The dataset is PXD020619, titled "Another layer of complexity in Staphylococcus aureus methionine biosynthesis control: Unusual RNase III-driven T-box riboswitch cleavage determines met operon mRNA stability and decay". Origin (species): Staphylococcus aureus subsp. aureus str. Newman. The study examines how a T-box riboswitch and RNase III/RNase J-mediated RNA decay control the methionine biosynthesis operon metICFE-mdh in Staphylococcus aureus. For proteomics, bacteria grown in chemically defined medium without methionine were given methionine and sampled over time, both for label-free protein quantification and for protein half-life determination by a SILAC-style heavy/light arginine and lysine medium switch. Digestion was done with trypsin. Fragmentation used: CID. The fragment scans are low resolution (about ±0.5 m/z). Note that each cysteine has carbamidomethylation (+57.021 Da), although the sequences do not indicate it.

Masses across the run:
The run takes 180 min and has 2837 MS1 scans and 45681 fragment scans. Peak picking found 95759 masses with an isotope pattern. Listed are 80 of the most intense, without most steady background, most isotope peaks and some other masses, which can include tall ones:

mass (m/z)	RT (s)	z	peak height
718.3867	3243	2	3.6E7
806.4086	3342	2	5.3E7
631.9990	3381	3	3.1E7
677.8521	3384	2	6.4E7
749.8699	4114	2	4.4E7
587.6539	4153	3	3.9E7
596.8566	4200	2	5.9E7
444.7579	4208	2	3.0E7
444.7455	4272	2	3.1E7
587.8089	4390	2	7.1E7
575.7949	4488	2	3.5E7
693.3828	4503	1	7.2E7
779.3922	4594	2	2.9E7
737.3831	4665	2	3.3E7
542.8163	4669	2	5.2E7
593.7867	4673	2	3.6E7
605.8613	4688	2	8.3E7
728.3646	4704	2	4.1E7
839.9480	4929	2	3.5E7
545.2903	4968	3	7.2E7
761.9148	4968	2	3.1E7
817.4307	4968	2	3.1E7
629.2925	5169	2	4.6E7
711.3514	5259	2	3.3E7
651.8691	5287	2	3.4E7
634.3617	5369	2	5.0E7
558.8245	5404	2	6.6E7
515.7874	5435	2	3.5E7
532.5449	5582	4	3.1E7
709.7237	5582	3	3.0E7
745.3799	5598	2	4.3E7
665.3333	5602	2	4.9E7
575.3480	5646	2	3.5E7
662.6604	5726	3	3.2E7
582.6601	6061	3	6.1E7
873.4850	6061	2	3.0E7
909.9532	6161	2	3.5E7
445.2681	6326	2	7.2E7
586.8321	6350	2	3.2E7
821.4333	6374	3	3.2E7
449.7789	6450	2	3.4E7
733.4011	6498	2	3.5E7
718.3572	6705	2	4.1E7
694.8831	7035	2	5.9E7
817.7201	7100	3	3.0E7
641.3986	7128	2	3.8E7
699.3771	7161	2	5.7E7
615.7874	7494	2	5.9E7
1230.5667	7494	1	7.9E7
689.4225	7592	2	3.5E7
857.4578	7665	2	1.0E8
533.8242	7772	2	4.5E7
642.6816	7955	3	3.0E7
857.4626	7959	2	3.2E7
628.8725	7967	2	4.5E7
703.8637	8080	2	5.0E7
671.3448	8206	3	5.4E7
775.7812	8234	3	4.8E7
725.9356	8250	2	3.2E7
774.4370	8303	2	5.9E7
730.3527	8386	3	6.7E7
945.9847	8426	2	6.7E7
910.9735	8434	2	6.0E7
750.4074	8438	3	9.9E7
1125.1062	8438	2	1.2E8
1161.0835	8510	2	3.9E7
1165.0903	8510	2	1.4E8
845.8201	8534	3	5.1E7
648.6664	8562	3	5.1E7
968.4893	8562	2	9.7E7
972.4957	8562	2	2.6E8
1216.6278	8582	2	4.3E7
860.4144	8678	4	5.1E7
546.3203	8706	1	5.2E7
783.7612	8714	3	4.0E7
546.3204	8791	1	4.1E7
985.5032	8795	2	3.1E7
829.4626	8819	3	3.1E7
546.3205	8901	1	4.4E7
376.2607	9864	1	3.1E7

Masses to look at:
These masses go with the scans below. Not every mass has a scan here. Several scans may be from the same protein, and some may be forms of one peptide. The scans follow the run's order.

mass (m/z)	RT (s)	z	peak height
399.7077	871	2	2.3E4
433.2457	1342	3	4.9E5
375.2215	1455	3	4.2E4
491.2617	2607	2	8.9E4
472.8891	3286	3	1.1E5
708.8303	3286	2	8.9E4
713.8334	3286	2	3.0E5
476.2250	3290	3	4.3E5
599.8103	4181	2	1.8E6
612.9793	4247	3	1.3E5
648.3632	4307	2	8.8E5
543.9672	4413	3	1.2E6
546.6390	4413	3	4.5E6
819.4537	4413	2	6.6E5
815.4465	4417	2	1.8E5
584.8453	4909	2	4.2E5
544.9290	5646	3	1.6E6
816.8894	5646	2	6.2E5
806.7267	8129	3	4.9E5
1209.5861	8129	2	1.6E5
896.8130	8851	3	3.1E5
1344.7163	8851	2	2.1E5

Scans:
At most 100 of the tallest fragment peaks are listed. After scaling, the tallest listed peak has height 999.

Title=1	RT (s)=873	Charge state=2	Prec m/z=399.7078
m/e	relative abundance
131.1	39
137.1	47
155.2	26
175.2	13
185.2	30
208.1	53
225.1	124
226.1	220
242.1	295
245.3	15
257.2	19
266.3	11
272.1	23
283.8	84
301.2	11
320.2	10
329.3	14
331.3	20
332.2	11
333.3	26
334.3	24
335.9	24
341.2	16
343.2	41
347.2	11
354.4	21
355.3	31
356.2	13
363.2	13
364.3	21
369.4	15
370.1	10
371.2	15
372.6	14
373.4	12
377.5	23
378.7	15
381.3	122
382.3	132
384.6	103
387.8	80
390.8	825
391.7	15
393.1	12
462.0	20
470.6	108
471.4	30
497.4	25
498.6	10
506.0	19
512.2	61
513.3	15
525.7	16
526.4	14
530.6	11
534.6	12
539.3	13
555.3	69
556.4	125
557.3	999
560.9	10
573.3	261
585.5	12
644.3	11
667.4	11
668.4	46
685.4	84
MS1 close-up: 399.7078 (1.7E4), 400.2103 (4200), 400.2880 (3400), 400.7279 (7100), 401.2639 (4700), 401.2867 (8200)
Peak assignments:
557.3 y5+
390.8 precursor-H2O++
242.1 b2+
573.3 b5+
226.1 y2+
225.1 b2-NH3+
685.4 y6+
555.3 b5-H2O+
208.1 y2-H2O+
137.1 y1-H2O+
668.4 y6-NH3+
343.2 y6++
155.2 y1+
ID: LQSEDAK(+8) - 99%
Source protein: Catalase (katA, Q99UE2)

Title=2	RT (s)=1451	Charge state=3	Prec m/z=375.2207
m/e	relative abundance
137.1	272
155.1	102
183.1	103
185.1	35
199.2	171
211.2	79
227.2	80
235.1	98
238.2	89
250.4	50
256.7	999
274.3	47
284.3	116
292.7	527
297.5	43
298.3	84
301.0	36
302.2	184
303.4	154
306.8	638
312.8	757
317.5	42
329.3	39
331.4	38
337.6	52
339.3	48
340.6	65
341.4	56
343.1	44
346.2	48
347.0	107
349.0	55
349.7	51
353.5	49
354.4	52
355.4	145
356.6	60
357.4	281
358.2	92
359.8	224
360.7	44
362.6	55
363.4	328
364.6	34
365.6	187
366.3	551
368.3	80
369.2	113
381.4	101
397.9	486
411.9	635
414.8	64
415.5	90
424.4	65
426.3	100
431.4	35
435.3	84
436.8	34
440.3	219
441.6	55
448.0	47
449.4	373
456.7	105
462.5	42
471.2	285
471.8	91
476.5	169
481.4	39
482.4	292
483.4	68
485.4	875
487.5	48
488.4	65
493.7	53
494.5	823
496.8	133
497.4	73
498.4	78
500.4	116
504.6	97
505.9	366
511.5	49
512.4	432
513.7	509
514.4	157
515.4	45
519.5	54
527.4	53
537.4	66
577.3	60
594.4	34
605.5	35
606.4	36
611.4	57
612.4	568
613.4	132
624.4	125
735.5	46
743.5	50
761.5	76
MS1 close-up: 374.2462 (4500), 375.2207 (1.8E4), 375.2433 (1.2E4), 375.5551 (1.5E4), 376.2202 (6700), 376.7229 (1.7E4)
Peak assignments:
256.7 y4++
485.4 b8++
306.8 b5++
612.4 b5+
512.4 y4+
363.4 b6++
137.1 y1-H2O+
476.5 b8-H2O++
613.4 b5+ isotope
155.1 y1+
ID: HLM(ox)TIILMK(+8) - 75%
Source protein: Glycosyl-4,4-diaponeurosporenoate acyltransferase (NCTC10702_03973, A0A380ENH0), if the peptide is right

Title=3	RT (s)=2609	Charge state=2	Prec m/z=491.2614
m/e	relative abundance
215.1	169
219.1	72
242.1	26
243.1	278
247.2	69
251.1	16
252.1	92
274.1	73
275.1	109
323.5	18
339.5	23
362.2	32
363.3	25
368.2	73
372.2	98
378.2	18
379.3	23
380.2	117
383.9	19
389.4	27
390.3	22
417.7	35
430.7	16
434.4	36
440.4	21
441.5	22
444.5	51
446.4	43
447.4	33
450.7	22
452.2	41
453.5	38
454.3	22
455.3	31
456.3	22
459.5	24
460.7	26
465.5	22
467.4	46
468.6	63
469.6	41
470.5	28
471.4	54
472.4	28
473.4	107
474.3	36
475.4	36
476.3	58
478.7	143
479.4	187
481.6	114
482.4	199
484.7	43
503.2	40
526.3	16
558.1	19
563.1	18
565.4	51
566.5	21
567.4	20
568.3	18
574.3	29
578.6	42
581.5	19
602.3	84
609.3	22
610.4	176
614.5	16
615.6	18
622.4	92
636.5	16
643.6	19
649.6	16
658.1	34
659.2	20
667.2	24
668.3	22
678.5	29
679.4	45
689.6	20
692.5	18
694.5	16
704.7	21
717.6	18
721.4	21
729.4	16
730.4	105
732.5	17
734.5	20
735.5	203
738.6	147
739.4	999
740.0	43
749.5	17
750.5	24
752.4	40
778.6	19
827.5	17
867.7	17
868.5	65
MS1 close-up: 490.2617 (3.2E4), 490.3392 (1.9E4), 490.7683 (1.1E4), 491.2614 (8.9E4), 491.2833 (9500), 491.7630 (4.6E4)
Peak assignments:
739.4 y6+
243.1 b2+
482.4 precursor-H2O++
479.4 y4+
610.4 y5+
215.1 a2+
380.2 y3+
730.4 b6+
372.2 b3+
252.1 y2+
602.3 b5+
868.5 y7+
503.2 b4+
362.2 y3-H2O+
721.4 y6-H2O+
ID: LEEMVQPK(+8) - 99%
Source protein: Ribosome-binding ATPase YchF (ychF, A0A0H3K6X1)

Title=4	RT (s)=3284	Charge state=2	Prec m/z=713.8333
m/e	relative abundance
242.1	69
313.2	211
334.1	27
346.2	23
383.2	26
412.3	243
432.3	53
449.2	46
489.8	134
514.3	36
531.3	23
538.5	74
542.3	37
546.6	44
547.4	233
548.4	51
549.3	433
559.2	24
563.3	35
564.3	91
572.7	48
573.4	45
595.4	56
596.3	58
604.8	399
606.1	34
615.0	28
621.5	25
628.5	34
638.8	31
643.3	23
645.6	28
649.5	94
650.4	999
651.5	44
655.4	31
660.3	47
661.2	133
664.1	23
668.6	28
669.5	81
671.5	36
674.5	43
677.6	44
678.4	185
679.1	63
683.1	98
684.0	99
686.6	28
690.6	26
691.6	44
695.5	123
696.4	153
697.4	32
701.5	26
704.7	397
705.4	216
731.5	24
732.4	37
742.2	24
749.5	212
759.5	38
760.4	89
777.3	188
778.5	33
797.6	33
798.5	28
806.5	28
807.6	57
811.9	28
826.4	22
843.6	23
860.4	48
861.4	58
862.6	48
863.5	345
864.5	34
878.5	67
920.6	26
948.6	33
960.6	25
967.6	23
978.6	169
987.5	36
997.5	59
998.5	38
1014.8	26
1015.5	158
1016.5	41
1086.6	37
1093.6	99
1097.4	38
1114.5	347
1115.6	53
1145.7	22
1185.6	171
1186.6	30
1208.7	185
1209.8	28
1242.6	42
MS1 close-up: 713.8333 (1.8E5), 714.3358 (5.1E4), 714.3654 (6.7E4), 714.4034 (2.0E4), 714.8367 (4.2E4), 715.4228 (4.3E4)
Peak assignments:
650.4 y6+
549.3 y5+
604.8 y11++
704.7 precursor-H2O++
1114.5 b10+
863.5 y8+
412.3 y4+
547.4 y10++
749.5 y7+
313.2 y3+
777.3 b7+
678.4 b6+ or y12++
1208.7 y11+
1185.6 b11+
978.6 y9+
1015.5 b9+
489.8 y9++
661.2 b6-NH3+
1093.6 y10+
564.3 b5+
760.4 b7-NH3+
669.5 y12-H2O++
242.1 y2+
878.5 b8+
997.5 b9-H2O+
861.4 b8-NH3+
1115.6 b10+ isotope
860.4 b8-H2O+
660.3 b6-H2O+
449.2 b4+
651.5 y6+ isotope
1242.6 b12+
1016.5 b9+ isotope
1097.4 b10-NH3+
864.5 y8+ isotope
778.5 b7+ isotope
1186.6 b11+ isotope
1209.8 y11+ isotope
334.1 b3+
960.6 y9-H2O+
731.5 y7-H2O+
ID: AFDDDNVTHVAGR(+10) - 99%
Source protein: Ribosome-binding ATPase YchF (ychF, A0A0H3K6X1)

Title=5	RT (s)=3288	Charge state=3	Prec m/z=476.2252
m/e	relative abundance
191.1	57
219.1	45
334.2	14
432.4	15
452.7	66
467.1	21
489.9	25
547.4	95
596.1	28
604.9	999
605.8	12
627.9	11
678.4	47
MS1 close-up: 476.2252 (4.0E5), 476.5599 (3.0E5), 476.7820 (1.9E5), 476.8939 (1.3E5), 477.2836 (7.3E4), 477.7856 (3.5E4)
Same neutral mass as scan 4, in a different charge state and at about the same time. The peaks in common include that scan's b3+, y9++, y10++ and y11++.
Peak assignments:
604.9 y11++
547.4 y10++
452.7 y12+++
191.1 a2+
219.1 b2+
596.1 y11-H2O++
489.9 y9++
334.2 b3+
ID: AFDDDNVTHVAGR(+10) - 90%
Source protein: Ribosome-binding ATPase YchF (ychF, A0A0H3K6X1)

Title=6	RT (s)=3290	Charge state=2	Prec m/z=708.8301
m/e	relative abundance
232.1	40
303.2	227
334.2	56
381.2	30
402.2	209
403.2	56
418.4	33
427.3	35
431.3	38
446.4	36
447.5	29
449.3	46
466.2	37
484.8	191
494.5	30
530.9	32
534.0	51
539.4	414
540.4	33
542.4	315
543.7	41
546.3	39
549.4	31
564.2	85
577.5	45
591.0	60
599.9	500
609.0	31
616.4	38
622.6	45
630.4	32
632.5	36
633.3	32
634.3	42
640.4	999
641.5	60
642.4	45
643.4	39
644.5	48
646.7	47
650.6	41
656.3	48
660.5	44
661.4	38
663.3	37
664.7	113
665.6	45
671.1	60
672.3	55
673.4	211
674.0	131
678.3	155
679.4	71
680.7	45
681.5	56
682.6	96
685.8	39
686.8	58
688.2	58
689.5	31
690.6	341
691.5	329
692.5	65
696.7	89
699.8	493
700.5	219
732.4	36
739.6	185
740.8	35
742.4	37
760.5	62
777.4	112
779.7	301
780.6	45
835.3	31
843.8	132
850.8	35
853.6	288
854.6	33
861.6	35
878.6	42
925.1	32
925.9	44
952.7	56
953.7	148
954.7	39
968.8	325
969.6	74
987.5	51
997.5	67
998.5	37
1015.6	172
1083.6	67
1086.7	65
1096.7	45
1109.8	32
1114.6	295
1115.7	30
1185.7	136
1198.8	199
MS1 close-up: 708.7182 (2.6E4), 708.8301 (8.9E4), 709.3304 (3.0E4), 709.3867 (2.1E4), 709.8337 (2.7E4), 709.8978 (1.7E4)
Compared with scan 4, this peptide measures about 10.01 Da lighter. The peaks in common include that scan's b3+, b4+, b5+, b7+, b8+, b9+, b10+ and b11+. Shifted by that mass: scan 4's y2+ to 232.1, y3+ to 303.2, y4+ to 402.2, y5+ to 539.4, y6+ to 640.4.
Peak assignments:
640.4 y6+
599.9 y11++
699.8 precursor-H2O++
539.4 y5+
968.8 y9+
542.4 y10++
1114.6 b10+
853.6 y8+
303.2 y3+
673.4 y12++
402.2 y4+
1198.8 y11+
484.8 y9++
739.6 y7+
1015.6 b9+
678.3 b6+
1185.7 b11+
664.7 y12-H2O++
777.4 b7+
564.2 b5+
969.6 y9+ isotope
679.4 b6+ isotope
997.5 b9-H2O+
1083.6 y10+
760.5 b7-NH3+
641.5 y6+ isotope
334.2 b3+
403.2 y4+ isotope
449.3 b4+
1096.7 b10-H2O+
878.6 b8+
232.1 y2+
546.3 b5-H2O+
431.3 b4-H2O+
740.8 y7+ isotope
861.6 b8-NH3+
540.4 y5+ isotope
854.6 y8+ isotope
1115.7 b10+ isotope
ID: AFDDDNVTHVAGR - 99%
Source protein: Ribosome-binding ATPase YchF (ychF, A0A0H3K6X1)

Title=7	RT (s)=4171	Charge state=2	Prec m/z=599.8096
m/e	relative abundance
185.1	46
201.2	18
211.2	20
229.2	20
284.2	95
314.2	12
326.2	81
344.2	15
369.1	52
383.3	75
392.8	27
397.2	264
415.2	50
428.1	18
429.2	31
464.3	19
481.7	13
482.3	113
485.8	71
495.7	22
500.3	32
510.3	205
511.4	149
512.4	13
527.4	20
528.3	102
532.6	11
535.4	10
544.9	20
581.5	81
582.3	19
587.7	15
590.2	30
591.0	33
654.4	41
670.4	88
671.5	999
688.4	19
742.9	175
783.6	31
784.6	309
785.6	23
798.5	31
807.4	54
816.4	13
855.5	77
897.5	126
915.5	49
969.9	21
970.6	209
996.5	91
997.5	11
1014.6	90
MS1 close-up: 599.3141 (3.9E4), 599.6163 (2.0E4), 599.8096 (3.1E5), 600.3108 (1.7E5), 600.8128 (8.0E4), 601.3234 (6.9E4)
Peak assignments:
671.5 y5+
784.6 y6+
397.2 b4-H2O+
970.6 y8+
510.3 b5-H2O+
511.4 y4+
897.5 b8-H2O+
528.3 b5+
284.2 y2+
996.5 b9-H2O+
1014.6 b9+
670.4 b6-H2O+
326.2 b3-H2O+
855.5 y7+
383.3 y3+
485.8 y8++
415.2 b4+
915.5 b8+
185.1 y1+
654.4 y5-NH3+
591.0 precursor-H2O++
500.3 a5+
798.5 b7-H2O+
392.8 y6++
785.6 y6+ isotope
229.2 b2+
211.2 b2-H2O+
688.4 b6+
201.2 a2+
344.2 b3+
816.4 b7+
512.4 y4+ isotope
ID: EVDAICQVVR(+10) - 99%
Source protein: Ribosome-binding ATPase YchF (ychF, A0A0H3K6X1)

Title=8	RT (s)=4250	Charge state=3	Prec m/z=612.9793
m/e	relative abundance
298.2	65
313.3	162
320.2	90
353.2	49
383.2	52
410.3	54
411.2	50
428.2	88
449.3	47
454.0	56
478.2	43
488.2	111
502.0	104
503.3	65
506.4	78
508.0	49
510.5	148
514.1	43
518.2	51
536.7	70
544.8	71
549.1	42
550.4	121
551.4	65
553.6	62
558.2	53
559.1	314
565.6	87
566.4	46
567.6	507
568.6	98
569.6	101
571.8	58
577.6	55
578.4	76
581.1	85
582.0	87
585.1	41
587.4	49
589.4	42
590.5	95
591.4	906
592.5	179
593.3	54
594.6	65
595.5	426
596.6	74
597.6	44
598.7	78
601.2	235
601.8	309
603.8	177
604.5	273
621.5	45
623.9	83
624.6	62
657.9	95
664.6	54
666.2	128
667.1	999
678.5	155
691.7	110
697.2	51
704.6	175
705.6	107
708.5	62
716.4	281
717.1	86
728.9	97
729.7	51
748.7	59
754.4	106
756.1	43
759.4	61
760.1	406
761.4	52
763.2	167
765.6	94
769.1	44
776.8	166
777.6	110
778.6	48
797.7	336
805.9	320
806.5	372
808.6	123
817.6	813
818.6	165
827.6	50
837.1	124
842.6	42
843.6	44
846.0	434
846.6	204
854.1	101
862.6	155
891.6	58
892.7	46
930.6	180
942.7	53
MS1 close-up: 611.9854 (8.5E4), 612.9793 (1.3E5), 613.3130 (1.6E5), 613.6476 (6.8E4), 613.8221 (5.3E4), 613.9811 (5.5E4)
Peak assignments:
591.4 y4+
567.6 b10++
805.9 y13++
592.5 y4+ isotope
704.6 y5+
763.2 b13++
313.3 y2+
862.6 y14++
510.5 b9++
428.2 y3+
623.9 b11++
891.6 b8+
ID: ILDGHQLNQNIYDQR(+10) - 99%
Source protein: Glycosyl-4,4-diaponeurosporenoate acyltransferase (NCTC10702_03973, A0A380ENH0)

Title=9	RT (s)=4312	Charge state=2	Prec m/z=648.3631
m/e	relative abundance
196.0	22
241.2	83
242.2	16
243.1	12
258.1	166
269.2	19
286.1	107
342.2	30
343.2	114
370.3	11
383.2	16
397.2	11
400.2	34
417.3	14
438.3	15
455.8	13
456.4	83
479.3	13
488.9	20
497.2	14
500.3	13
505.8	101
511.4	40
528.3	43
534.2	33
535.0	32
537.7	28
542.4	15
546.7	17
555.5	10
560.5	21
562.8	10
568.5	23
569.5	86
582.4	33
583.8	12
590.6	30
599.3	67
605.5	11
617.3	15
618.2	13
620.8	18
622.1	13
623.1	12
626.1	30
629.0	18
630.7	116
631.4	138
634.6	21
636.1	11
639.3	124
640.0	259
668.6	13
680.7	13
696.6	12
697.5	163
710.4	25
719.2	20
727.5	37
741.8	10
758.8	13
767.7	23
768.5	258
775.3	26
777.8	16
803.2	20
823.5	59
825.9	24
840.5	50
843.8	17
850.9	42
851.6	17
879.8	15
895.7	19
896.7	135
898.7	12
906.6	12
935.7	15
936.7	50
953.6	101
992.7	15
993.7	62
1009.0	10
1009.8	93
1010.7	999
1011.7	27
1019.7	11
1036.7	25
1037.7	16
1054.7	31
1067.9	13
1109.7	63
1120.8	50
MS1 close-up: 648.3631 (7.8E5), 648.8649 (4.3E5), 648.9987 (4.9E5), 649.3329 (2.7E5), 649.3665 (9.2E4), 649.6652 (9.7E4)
Peak assignments:
1010.7 y9+
768.5 y7+
258.1 a2+
697.5 y6+
896.7 y8+
639.3 precursor-H2O++
343.2 y3+
286.1 b2+
505.8 y9++
953.6 b8+
569.5 y5+
456.4 y4+
599.3 b5+
1109.7 y10+
993.7 y9-NH3+
823.5 b7-NH3+
936.7 b8-NH3+
840.5 b7+
528.3 b4+
511.4 b4-NH3+
727.5 b6+
400.2 b3+
582.4 b5-NH3+
1054.7 b9+
1011.7 y9+ isotope
710.4 b6-NH3+
1036.7 b9-H2O+
ID: WVNQAQLLTSK(+8) - 99%
Source protein: Ribosome-binding ATPase YchF (ychF, A0A0H3K6X1)

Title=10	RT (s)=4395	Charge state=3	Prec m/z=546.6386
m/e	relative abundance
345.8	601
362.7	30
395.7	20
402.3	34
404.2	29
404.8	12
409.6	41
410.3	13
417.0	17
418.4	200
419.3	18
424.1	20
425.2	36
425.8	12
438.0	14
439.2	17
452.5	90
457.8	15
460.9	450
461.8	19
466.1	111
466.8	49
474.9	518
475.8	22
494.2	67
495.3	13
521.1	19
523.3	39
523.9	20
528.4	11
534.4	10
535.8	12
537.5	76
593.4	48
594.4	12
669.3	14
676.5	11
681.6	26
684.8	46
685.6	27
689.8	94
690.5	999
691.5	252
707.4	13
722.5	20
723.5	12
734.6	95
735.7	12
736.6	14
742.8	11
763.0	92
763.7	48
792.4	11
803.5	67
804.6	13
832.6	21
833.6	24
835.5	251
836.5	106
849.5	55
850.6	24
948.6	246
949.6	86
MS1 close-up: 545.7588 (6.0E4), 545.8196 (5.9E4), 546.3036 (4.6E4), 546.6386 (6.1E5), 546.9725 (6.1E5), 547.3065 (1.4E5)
Peak assignments:
690.5 y6+
345.8 y6++
474.9 b8++
691.5 y6+ isotope
835.5 b7+
948.6 b8+
418.4 b7++
836.5 b7+ isotope
734.6 y12++
763.0 y13++
949.6 b8+ isotope
494.2 y4+
803.5 y7+
593.4 y5+
523.3 b9++
402.3 y7++
495.3 y4+ isotope
804.6 y7+ isotope
594.4 y5+ isotope
ID: LGVNHWQIPVNQPK(+8) - 99%
Source protein: Catalase (katA, Q99UE2) (or a close relative)

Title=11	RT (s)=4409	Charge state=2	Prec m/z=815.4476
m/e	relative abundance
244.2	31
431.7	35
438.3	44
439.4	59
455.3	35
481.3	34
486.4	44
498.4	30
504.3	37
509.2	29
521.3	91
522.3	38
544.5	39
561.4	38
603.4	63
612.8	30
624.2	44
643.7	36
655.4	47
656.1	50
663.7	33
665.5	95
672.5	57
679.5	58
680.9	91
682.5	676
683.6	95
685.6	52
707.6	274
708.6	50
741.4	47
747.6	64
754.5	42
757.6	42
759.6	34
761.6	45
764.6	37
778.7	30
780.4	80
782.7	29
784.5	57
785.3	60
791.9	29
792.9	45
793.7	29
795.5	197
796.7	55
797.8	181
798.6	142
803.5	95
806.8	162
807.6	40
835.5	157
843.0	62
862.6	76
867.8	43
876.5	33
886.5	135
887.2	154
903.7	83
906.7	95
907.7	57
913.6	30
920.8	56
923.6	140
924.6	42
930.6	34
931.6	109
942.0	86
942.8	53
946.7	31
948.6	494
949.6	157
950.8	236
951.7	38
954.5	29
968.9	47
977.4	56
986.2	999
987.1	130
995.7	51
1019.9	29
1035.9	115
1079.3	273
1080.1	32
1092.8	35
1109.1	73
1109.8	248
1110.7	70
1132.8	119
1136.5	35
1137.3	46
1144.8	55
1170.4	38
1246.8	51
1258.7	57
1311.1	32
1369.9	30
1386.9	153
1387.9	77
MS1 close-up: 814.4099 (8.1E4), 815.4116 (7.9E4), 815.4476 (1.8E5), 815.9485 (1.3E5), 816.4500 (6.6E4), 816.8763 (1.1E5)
Against scan 10, the neutral mass is about 8.01 Da lighter. Shared peaks include scan 10's b7+ and b8+. Shifted by that mass: that scan's y4+ to 486.4, y6+ to 682.5, y7+ to 795.5.
Peak assignments:
682.5 y6+
948.6 b8+
707.6 b6+
1109.8 y9+
795.5 y7+
806.8 precursor-H2O++
835.5 b7+
949.6 b8+ isotope
1386.9 b12+
923.6 y8+
931.6 b8-NH3+
683.6 y6+ isotope
906.7 y8-NH3+
665.5 y6-NH3+
521.3 b5+
680.9 y11++
1387.9 b12+ isotope
1110.7 y9+ isotope
679.5 a6+
907.7 y8-NH3+ isotope
1258.7 b11+
1144.8 b10+
796.7 y7+ isotope
1246.8 y10+
708.6 b6+ isotope
486.4 y4+
924.6 y8+ isotope
522.3 b5+ isotope
504.3 b5-NH3+
930.6 b8-H2O+
244.2 y2+
ID: LGVNHWQIPVNQPK - 99%
Source protein: Catalase (katA, Q99UE2) (or a close relative)

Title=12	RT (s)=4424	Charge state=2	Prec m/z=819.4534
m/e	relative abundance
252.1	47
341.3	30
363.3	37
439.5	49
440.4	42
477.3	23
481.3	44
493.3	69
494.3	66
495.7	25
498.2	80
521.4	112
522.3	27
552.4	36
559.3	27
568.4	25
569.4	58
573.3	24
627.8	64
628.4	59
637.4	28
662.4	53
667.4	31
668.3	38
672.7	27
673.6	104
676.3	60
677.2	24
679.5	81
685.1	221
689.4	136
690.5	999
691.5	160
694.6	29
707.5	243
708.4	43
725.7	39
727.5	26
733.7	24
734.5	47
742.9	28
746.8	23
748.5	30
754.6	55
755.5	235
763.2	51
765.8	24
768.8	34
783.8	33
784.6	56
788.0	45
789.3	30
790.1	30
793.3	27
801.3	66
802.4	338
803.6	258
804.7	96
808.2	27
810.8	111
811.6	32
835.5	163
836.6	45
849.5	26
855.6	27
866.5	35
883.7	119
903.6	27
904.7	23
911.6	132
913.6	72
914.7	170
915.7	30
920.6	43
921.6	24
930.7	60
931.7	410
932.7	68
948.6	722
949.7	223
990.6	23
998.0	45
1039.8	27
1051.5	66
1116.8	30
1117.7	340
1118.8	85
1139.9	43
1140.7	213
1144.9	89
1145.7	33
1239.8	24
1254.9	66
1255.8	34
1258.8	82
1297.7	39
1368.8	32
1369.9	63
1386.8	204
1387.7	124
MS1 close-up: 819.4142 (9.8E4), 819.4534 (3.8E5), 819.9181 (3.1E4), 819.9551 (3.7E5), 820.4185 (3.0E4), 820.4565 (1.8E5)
Same neutral mass as scan 10, at another charge and at about the same time. Recurring here: scan 10's b7+, b8+, y4+, y6+ and y7+.
Peak assignments:
690.5 y6+
948.6 b8+
931.7 y8+
1117.7 y9+
803.6 y7+
707.5 b6+
949.7 b8+ isotope
685.1 y11++ or b12-H2O++
1386.8 b12+
914.7 y8-NH3+
835.5 b7+
691.5 y6+ isotope
689.4 b6-H2O+
1387.7 b12+ isotope
521.4 b5+
810.8 precursor-H2O++
804.7 y7+ isotope
1118.8 y9+ isotope
1258.8 b11+
679.5 a6+
913.6 y8-H2O+
932.7 y8+ isotope
494.3 y4+
836.6 b7+ isotope
708.4 b6+ isotope
920.6 a8+
363.3 y3-NH3+
915.7 y8-NH3+ isotope
522.3 b5+ isotope
ID: LGVNHWQIPVNQPK(+8) - 99%
Source protein: Catalase (katA, Q99UE2) (or a close relative)

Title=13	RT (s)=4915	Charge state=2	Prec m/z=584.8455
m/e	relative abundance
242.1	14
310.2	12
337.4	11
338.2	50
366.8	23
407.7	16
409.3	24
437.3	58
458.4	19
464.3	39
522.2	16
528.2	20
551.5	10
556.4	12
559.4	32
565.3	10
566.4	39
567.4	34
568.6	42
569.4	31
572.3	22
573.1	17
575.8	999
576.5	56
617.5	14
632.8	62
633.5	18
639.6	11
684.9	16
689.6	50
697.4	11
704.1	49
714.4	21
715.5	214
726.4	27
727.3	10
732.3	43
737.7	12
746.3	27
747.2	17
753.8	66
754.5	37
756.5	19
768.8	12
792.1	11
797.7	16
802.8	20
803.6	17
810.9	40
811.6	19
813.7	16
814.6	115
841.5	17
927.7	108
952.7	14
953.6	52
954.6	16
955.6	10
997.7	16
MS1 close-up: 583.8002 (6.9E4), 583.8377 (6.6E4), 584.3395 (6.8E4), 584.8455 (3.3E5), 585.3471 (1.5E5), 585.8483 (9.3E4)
Peak assignments:
575.8 precursor-H2O++
715.5 y6+
814.6 y7+
927.7 y8+
437.3 b4-NH3+
338.2 b3-NH3+
566.4 b5-NH3+
ID: QIIVEQFGVK(+8) - 60%
Source protein: Uncharacterized protein (NWMN_0874, A0A0H3K7V4), if the peptide is right

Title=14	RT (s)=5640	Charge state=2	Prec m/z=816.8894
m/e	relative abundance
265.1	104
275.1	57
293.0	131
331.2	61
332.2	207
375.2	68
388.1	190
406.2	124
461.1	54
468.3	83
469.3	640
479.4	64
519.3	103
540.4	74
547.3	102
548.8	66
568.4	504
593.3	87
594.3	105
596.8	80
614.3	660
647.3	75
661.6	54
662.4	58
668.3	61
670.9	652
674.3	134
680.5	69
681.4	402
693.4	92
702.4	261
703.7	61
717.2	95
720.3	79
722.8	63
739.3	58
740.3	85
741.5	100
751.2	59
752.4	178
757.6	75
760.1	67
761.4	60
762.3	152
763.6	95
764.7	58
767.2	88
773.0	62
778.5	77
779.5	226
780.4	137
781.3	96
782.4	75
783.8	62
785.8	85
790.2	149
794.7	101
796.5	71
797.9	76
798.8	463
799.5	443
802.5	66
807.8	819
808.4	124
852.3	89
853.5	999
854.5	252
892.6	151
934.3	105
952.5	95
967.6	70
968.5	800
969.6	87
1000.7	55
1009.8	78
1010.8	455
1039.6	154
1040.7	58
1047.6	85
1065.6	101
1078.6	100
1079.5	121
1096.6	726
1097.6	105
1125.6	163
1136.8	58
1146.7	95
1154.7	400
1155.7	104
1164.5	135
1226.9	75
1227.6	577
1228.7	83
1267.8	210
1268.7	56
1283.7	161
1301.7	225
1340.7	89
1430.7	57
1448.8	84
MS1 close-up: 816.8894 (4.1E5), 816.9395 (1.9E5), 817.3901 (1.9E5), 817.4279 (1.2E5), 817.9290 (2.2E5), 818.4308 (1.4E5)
Peak assignments:
853.5 y7+
807.8 precursor-H2O++
968.5 y8+
1096.6 y9+
614.3 y10++
670.9 y11++
469.3 y3+
1227.6 y10+
568.4 y4+
681.4 y5+
854.5 y7+ isotope
779.5 y6-NH3+
1301.7 b11+
332.2 y2+
752.4 y12++ or a6+
1283.7 b11-H2O+
762.3 b6-H2O+
1164.5 b10+
293.0 b2+
406.2 b3+
1079.5 y9-NH3+
934.3 b8-H2O+
1097.6 y9+ isotope
519.3 b4-H2O+
1078.6 y9-H2O+
952.5 b8+
1340.7 y11+
969.6 y8+ isotope
1047.6 b9-H2O+
1448.8 b12+
1228.7 y10+ isotope
778.5 y6-H2O+
647.3 b5-H2O+
796.5 y6+
548.8 y9++
275.1 b2-H2O+
1430.7 b12-H2O+
ID: EYIMQDGDIVHFR(+10) - 99%
Source protein: Ribosome-binding ATPase YchF (ychF, A0A0H3K6X1)

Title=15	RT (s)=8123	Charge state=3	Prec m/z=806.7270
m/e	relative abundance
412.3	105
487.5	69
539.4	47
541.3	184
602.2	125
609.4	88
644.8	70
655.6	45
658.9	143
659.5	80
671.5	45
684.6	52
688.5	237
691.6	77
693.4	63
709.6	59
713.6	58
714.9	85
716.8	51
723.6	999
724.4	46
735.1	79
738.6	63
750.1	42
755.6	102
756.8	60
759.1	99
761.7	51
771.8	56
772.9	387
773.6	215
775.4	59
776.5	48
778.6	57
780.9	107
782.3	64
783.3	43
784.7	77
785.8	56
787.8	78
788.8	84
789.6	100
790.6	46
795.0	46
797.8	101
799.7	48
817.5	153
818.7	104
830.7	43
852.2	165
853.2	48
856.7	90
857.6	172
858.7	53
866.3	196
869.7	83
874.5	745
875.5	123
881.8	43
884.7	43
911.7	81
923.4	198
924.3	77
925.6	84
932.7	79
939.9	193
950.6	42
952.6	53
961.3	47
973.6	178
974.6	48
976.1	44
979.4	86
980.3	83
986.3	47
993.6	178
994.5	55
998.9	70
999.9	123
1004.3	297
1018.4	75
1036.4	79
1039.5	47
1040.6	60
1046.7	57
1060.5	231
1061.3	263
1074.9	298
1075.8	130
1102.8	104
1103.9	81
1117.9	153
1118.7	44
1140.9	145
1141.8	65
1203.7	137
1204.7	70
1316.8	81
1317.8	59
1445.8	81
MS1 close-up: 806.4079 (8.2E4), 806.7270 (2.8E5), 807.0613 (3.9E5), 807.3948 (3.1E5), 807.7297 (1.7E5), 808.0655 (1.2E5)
Peak assignments:
723.6 b11++
874.5 y7+
772.9 b12++
1004.3 b16++
688.5 y5+
1060.5 b17++
866.3 b14++
939.9 b15++
541.3 y4+
993.6 b7+
973.6 y8+
1117.9 b18++
817.5 y6+
658.9 b10++
1203.7 b9+
875.5 y7+ isotope
412.3 y3+
1102.8 y9+
1445.8 b11+
1103.9 y9+ isotope
1316.8 b10+
1204.7 b9+ isotope
1317.8 b10+ isotope
713.6 y12++
994.5 b7+ isotope
974.6 y8+ isotope
795.0 y13++
ID: VWYHDEYPLIEVGEFELNR(+10) - 99%
Source protein: Catalase (katA, Q99UE2) (or a close relative)

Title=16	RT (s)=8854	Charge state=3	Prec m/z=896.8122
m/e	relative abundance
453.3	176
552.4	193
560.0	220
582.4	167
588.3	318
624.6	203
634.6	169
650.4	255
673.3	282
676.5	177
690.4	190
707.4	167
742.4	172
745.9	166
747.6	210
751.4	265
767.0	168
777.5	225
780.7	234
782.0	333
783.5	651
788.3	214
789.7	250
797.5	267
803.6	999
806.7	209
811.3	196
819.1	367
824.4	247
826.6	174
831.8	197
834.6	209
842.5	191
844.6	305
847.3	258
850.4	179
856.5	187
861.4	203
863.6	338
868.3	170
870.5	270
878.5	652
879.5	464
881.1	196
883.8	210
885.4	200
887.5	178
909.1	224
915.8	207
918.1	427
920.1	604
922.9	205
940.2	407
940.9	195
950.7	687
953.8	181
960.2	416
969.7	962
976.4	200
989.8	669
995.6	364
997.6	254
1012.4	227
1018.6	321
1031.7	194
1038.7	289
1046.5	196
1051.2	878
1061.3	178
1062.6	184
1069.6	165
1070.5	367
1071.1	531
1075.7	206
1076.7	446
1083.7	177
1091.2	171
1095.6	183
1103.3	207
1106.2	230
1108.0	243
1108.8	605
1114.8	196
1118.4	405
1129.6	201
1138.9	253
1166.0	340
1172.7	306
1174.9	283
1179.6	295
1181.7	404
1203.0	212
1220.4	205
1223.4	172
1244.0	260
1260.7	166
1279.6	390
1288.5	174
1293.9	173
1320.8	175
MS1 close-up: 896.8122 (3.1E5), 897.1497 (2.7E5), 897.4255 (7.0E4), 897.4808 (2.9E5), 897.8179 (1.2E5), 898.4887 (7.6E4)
Peak assignments:
803.6 y15++
1076.7 y21++ or y10+
918.1 y18++
1181.7 y23++
650.4 b6+
997.6 b19++
1129.6 y11-H2O+
690.4 b7-NH3+
850.4 b17++
1083.7 b11+
453.3 y5+
826.6 y8+ or a8+
1288.5 y25++
707.4 b7+
582.4 y6+
1260.7 y12+
ID: LNVPLIGFTGAPFTLASYMIEGGPSK(+8) - 99%
Source protein: Uroporphyrinogen decarboxylase (hemE, A6QI15)

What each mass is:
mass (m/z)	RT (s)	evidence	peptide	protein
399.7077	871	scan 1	LQSEDAK(+8)	katA
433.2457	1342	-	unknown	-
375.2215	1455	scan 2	HLM(ox)TIILMK(+8) (uncertain)	Glycosyl-4,4-diaponeurosporenoate acyltransferase (A0A380ENH0), if the peptide is right
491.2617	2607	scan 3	LEEMVQPK(+8)	ychF
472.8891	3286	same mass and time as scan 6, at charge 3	AFDDDNVTHVAGR	ychF
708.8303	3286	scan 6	AFDDDNVTHVAGR	ychF
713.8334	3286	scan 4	AFDDDNVTHVAGR(+10)	ychF
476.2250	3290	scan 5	AFDDDNVTHVAGR(+10)	ychF
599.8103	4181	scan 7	EVDAICQVVR(+10)	ychF
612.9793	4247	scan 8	ILDGHQLNQNIYDQR(+10)	Glycosyl-4,4-diaponeurosporenoate acyltransferase (A0A380ENH0)
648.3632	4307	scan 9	WVNQAQLLTSK(+8)	ychF
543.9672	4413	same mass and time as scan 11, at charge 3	LGVNHWQIPVNQPK	katA (or a close relative)
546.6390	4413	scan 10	LGVNHWQIPVNQPK(+8)	katA (or a close relative)
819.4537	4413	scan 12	LGVNHWQIPVNQPK(+8)	katA (or a close relative)
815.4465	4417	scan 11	LGVNHWQIPVNQPK	katA (or a close relative)
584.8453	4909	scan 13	QIIVEQFGVK(+8) (uncertain)	Uncharacterized protein (A0A0H3K7V4), if the peptide is right
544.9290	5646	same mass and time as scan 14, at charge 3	EYIMQDGDIVHFR(+10)	ychF
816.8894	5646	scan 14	EYIMQDGDIVHFR(+10)	ychF
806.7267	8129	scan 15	VWYHDEYPLIEVGEFELNR(+10)	katA (or a close relative)
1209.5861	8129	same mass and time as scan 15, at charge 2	VWYHDEYPLIEVGEFELNR(+10)	katA (or a close relative)
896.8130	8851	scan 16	LNVPLIGFTGAPFTLASYMIEGGPSK(+8)	hemE
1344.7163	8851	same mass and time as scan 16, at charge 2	LNVPLIGFTGAPFTLASYMIEGGPSK(+8)	hemE

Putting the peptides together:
- Scans 1, 10, 11, 12 and 15: 3 peptides of Catalase (katA, Q99UE2). These scans cover residues 283-301, 347-360 and 436-442 of its 505 residues. 2 of the peptides could also come from a close relative.
- Scans 3, 4, 5, 6, 7, 9 and 14: 5 peptides of Ribosome-binding ATPase YchF (ychF, A0A0H3K6X1). These scans cover residues 54-61, 96-118, 190-200 and 350-362 of its 365 residues.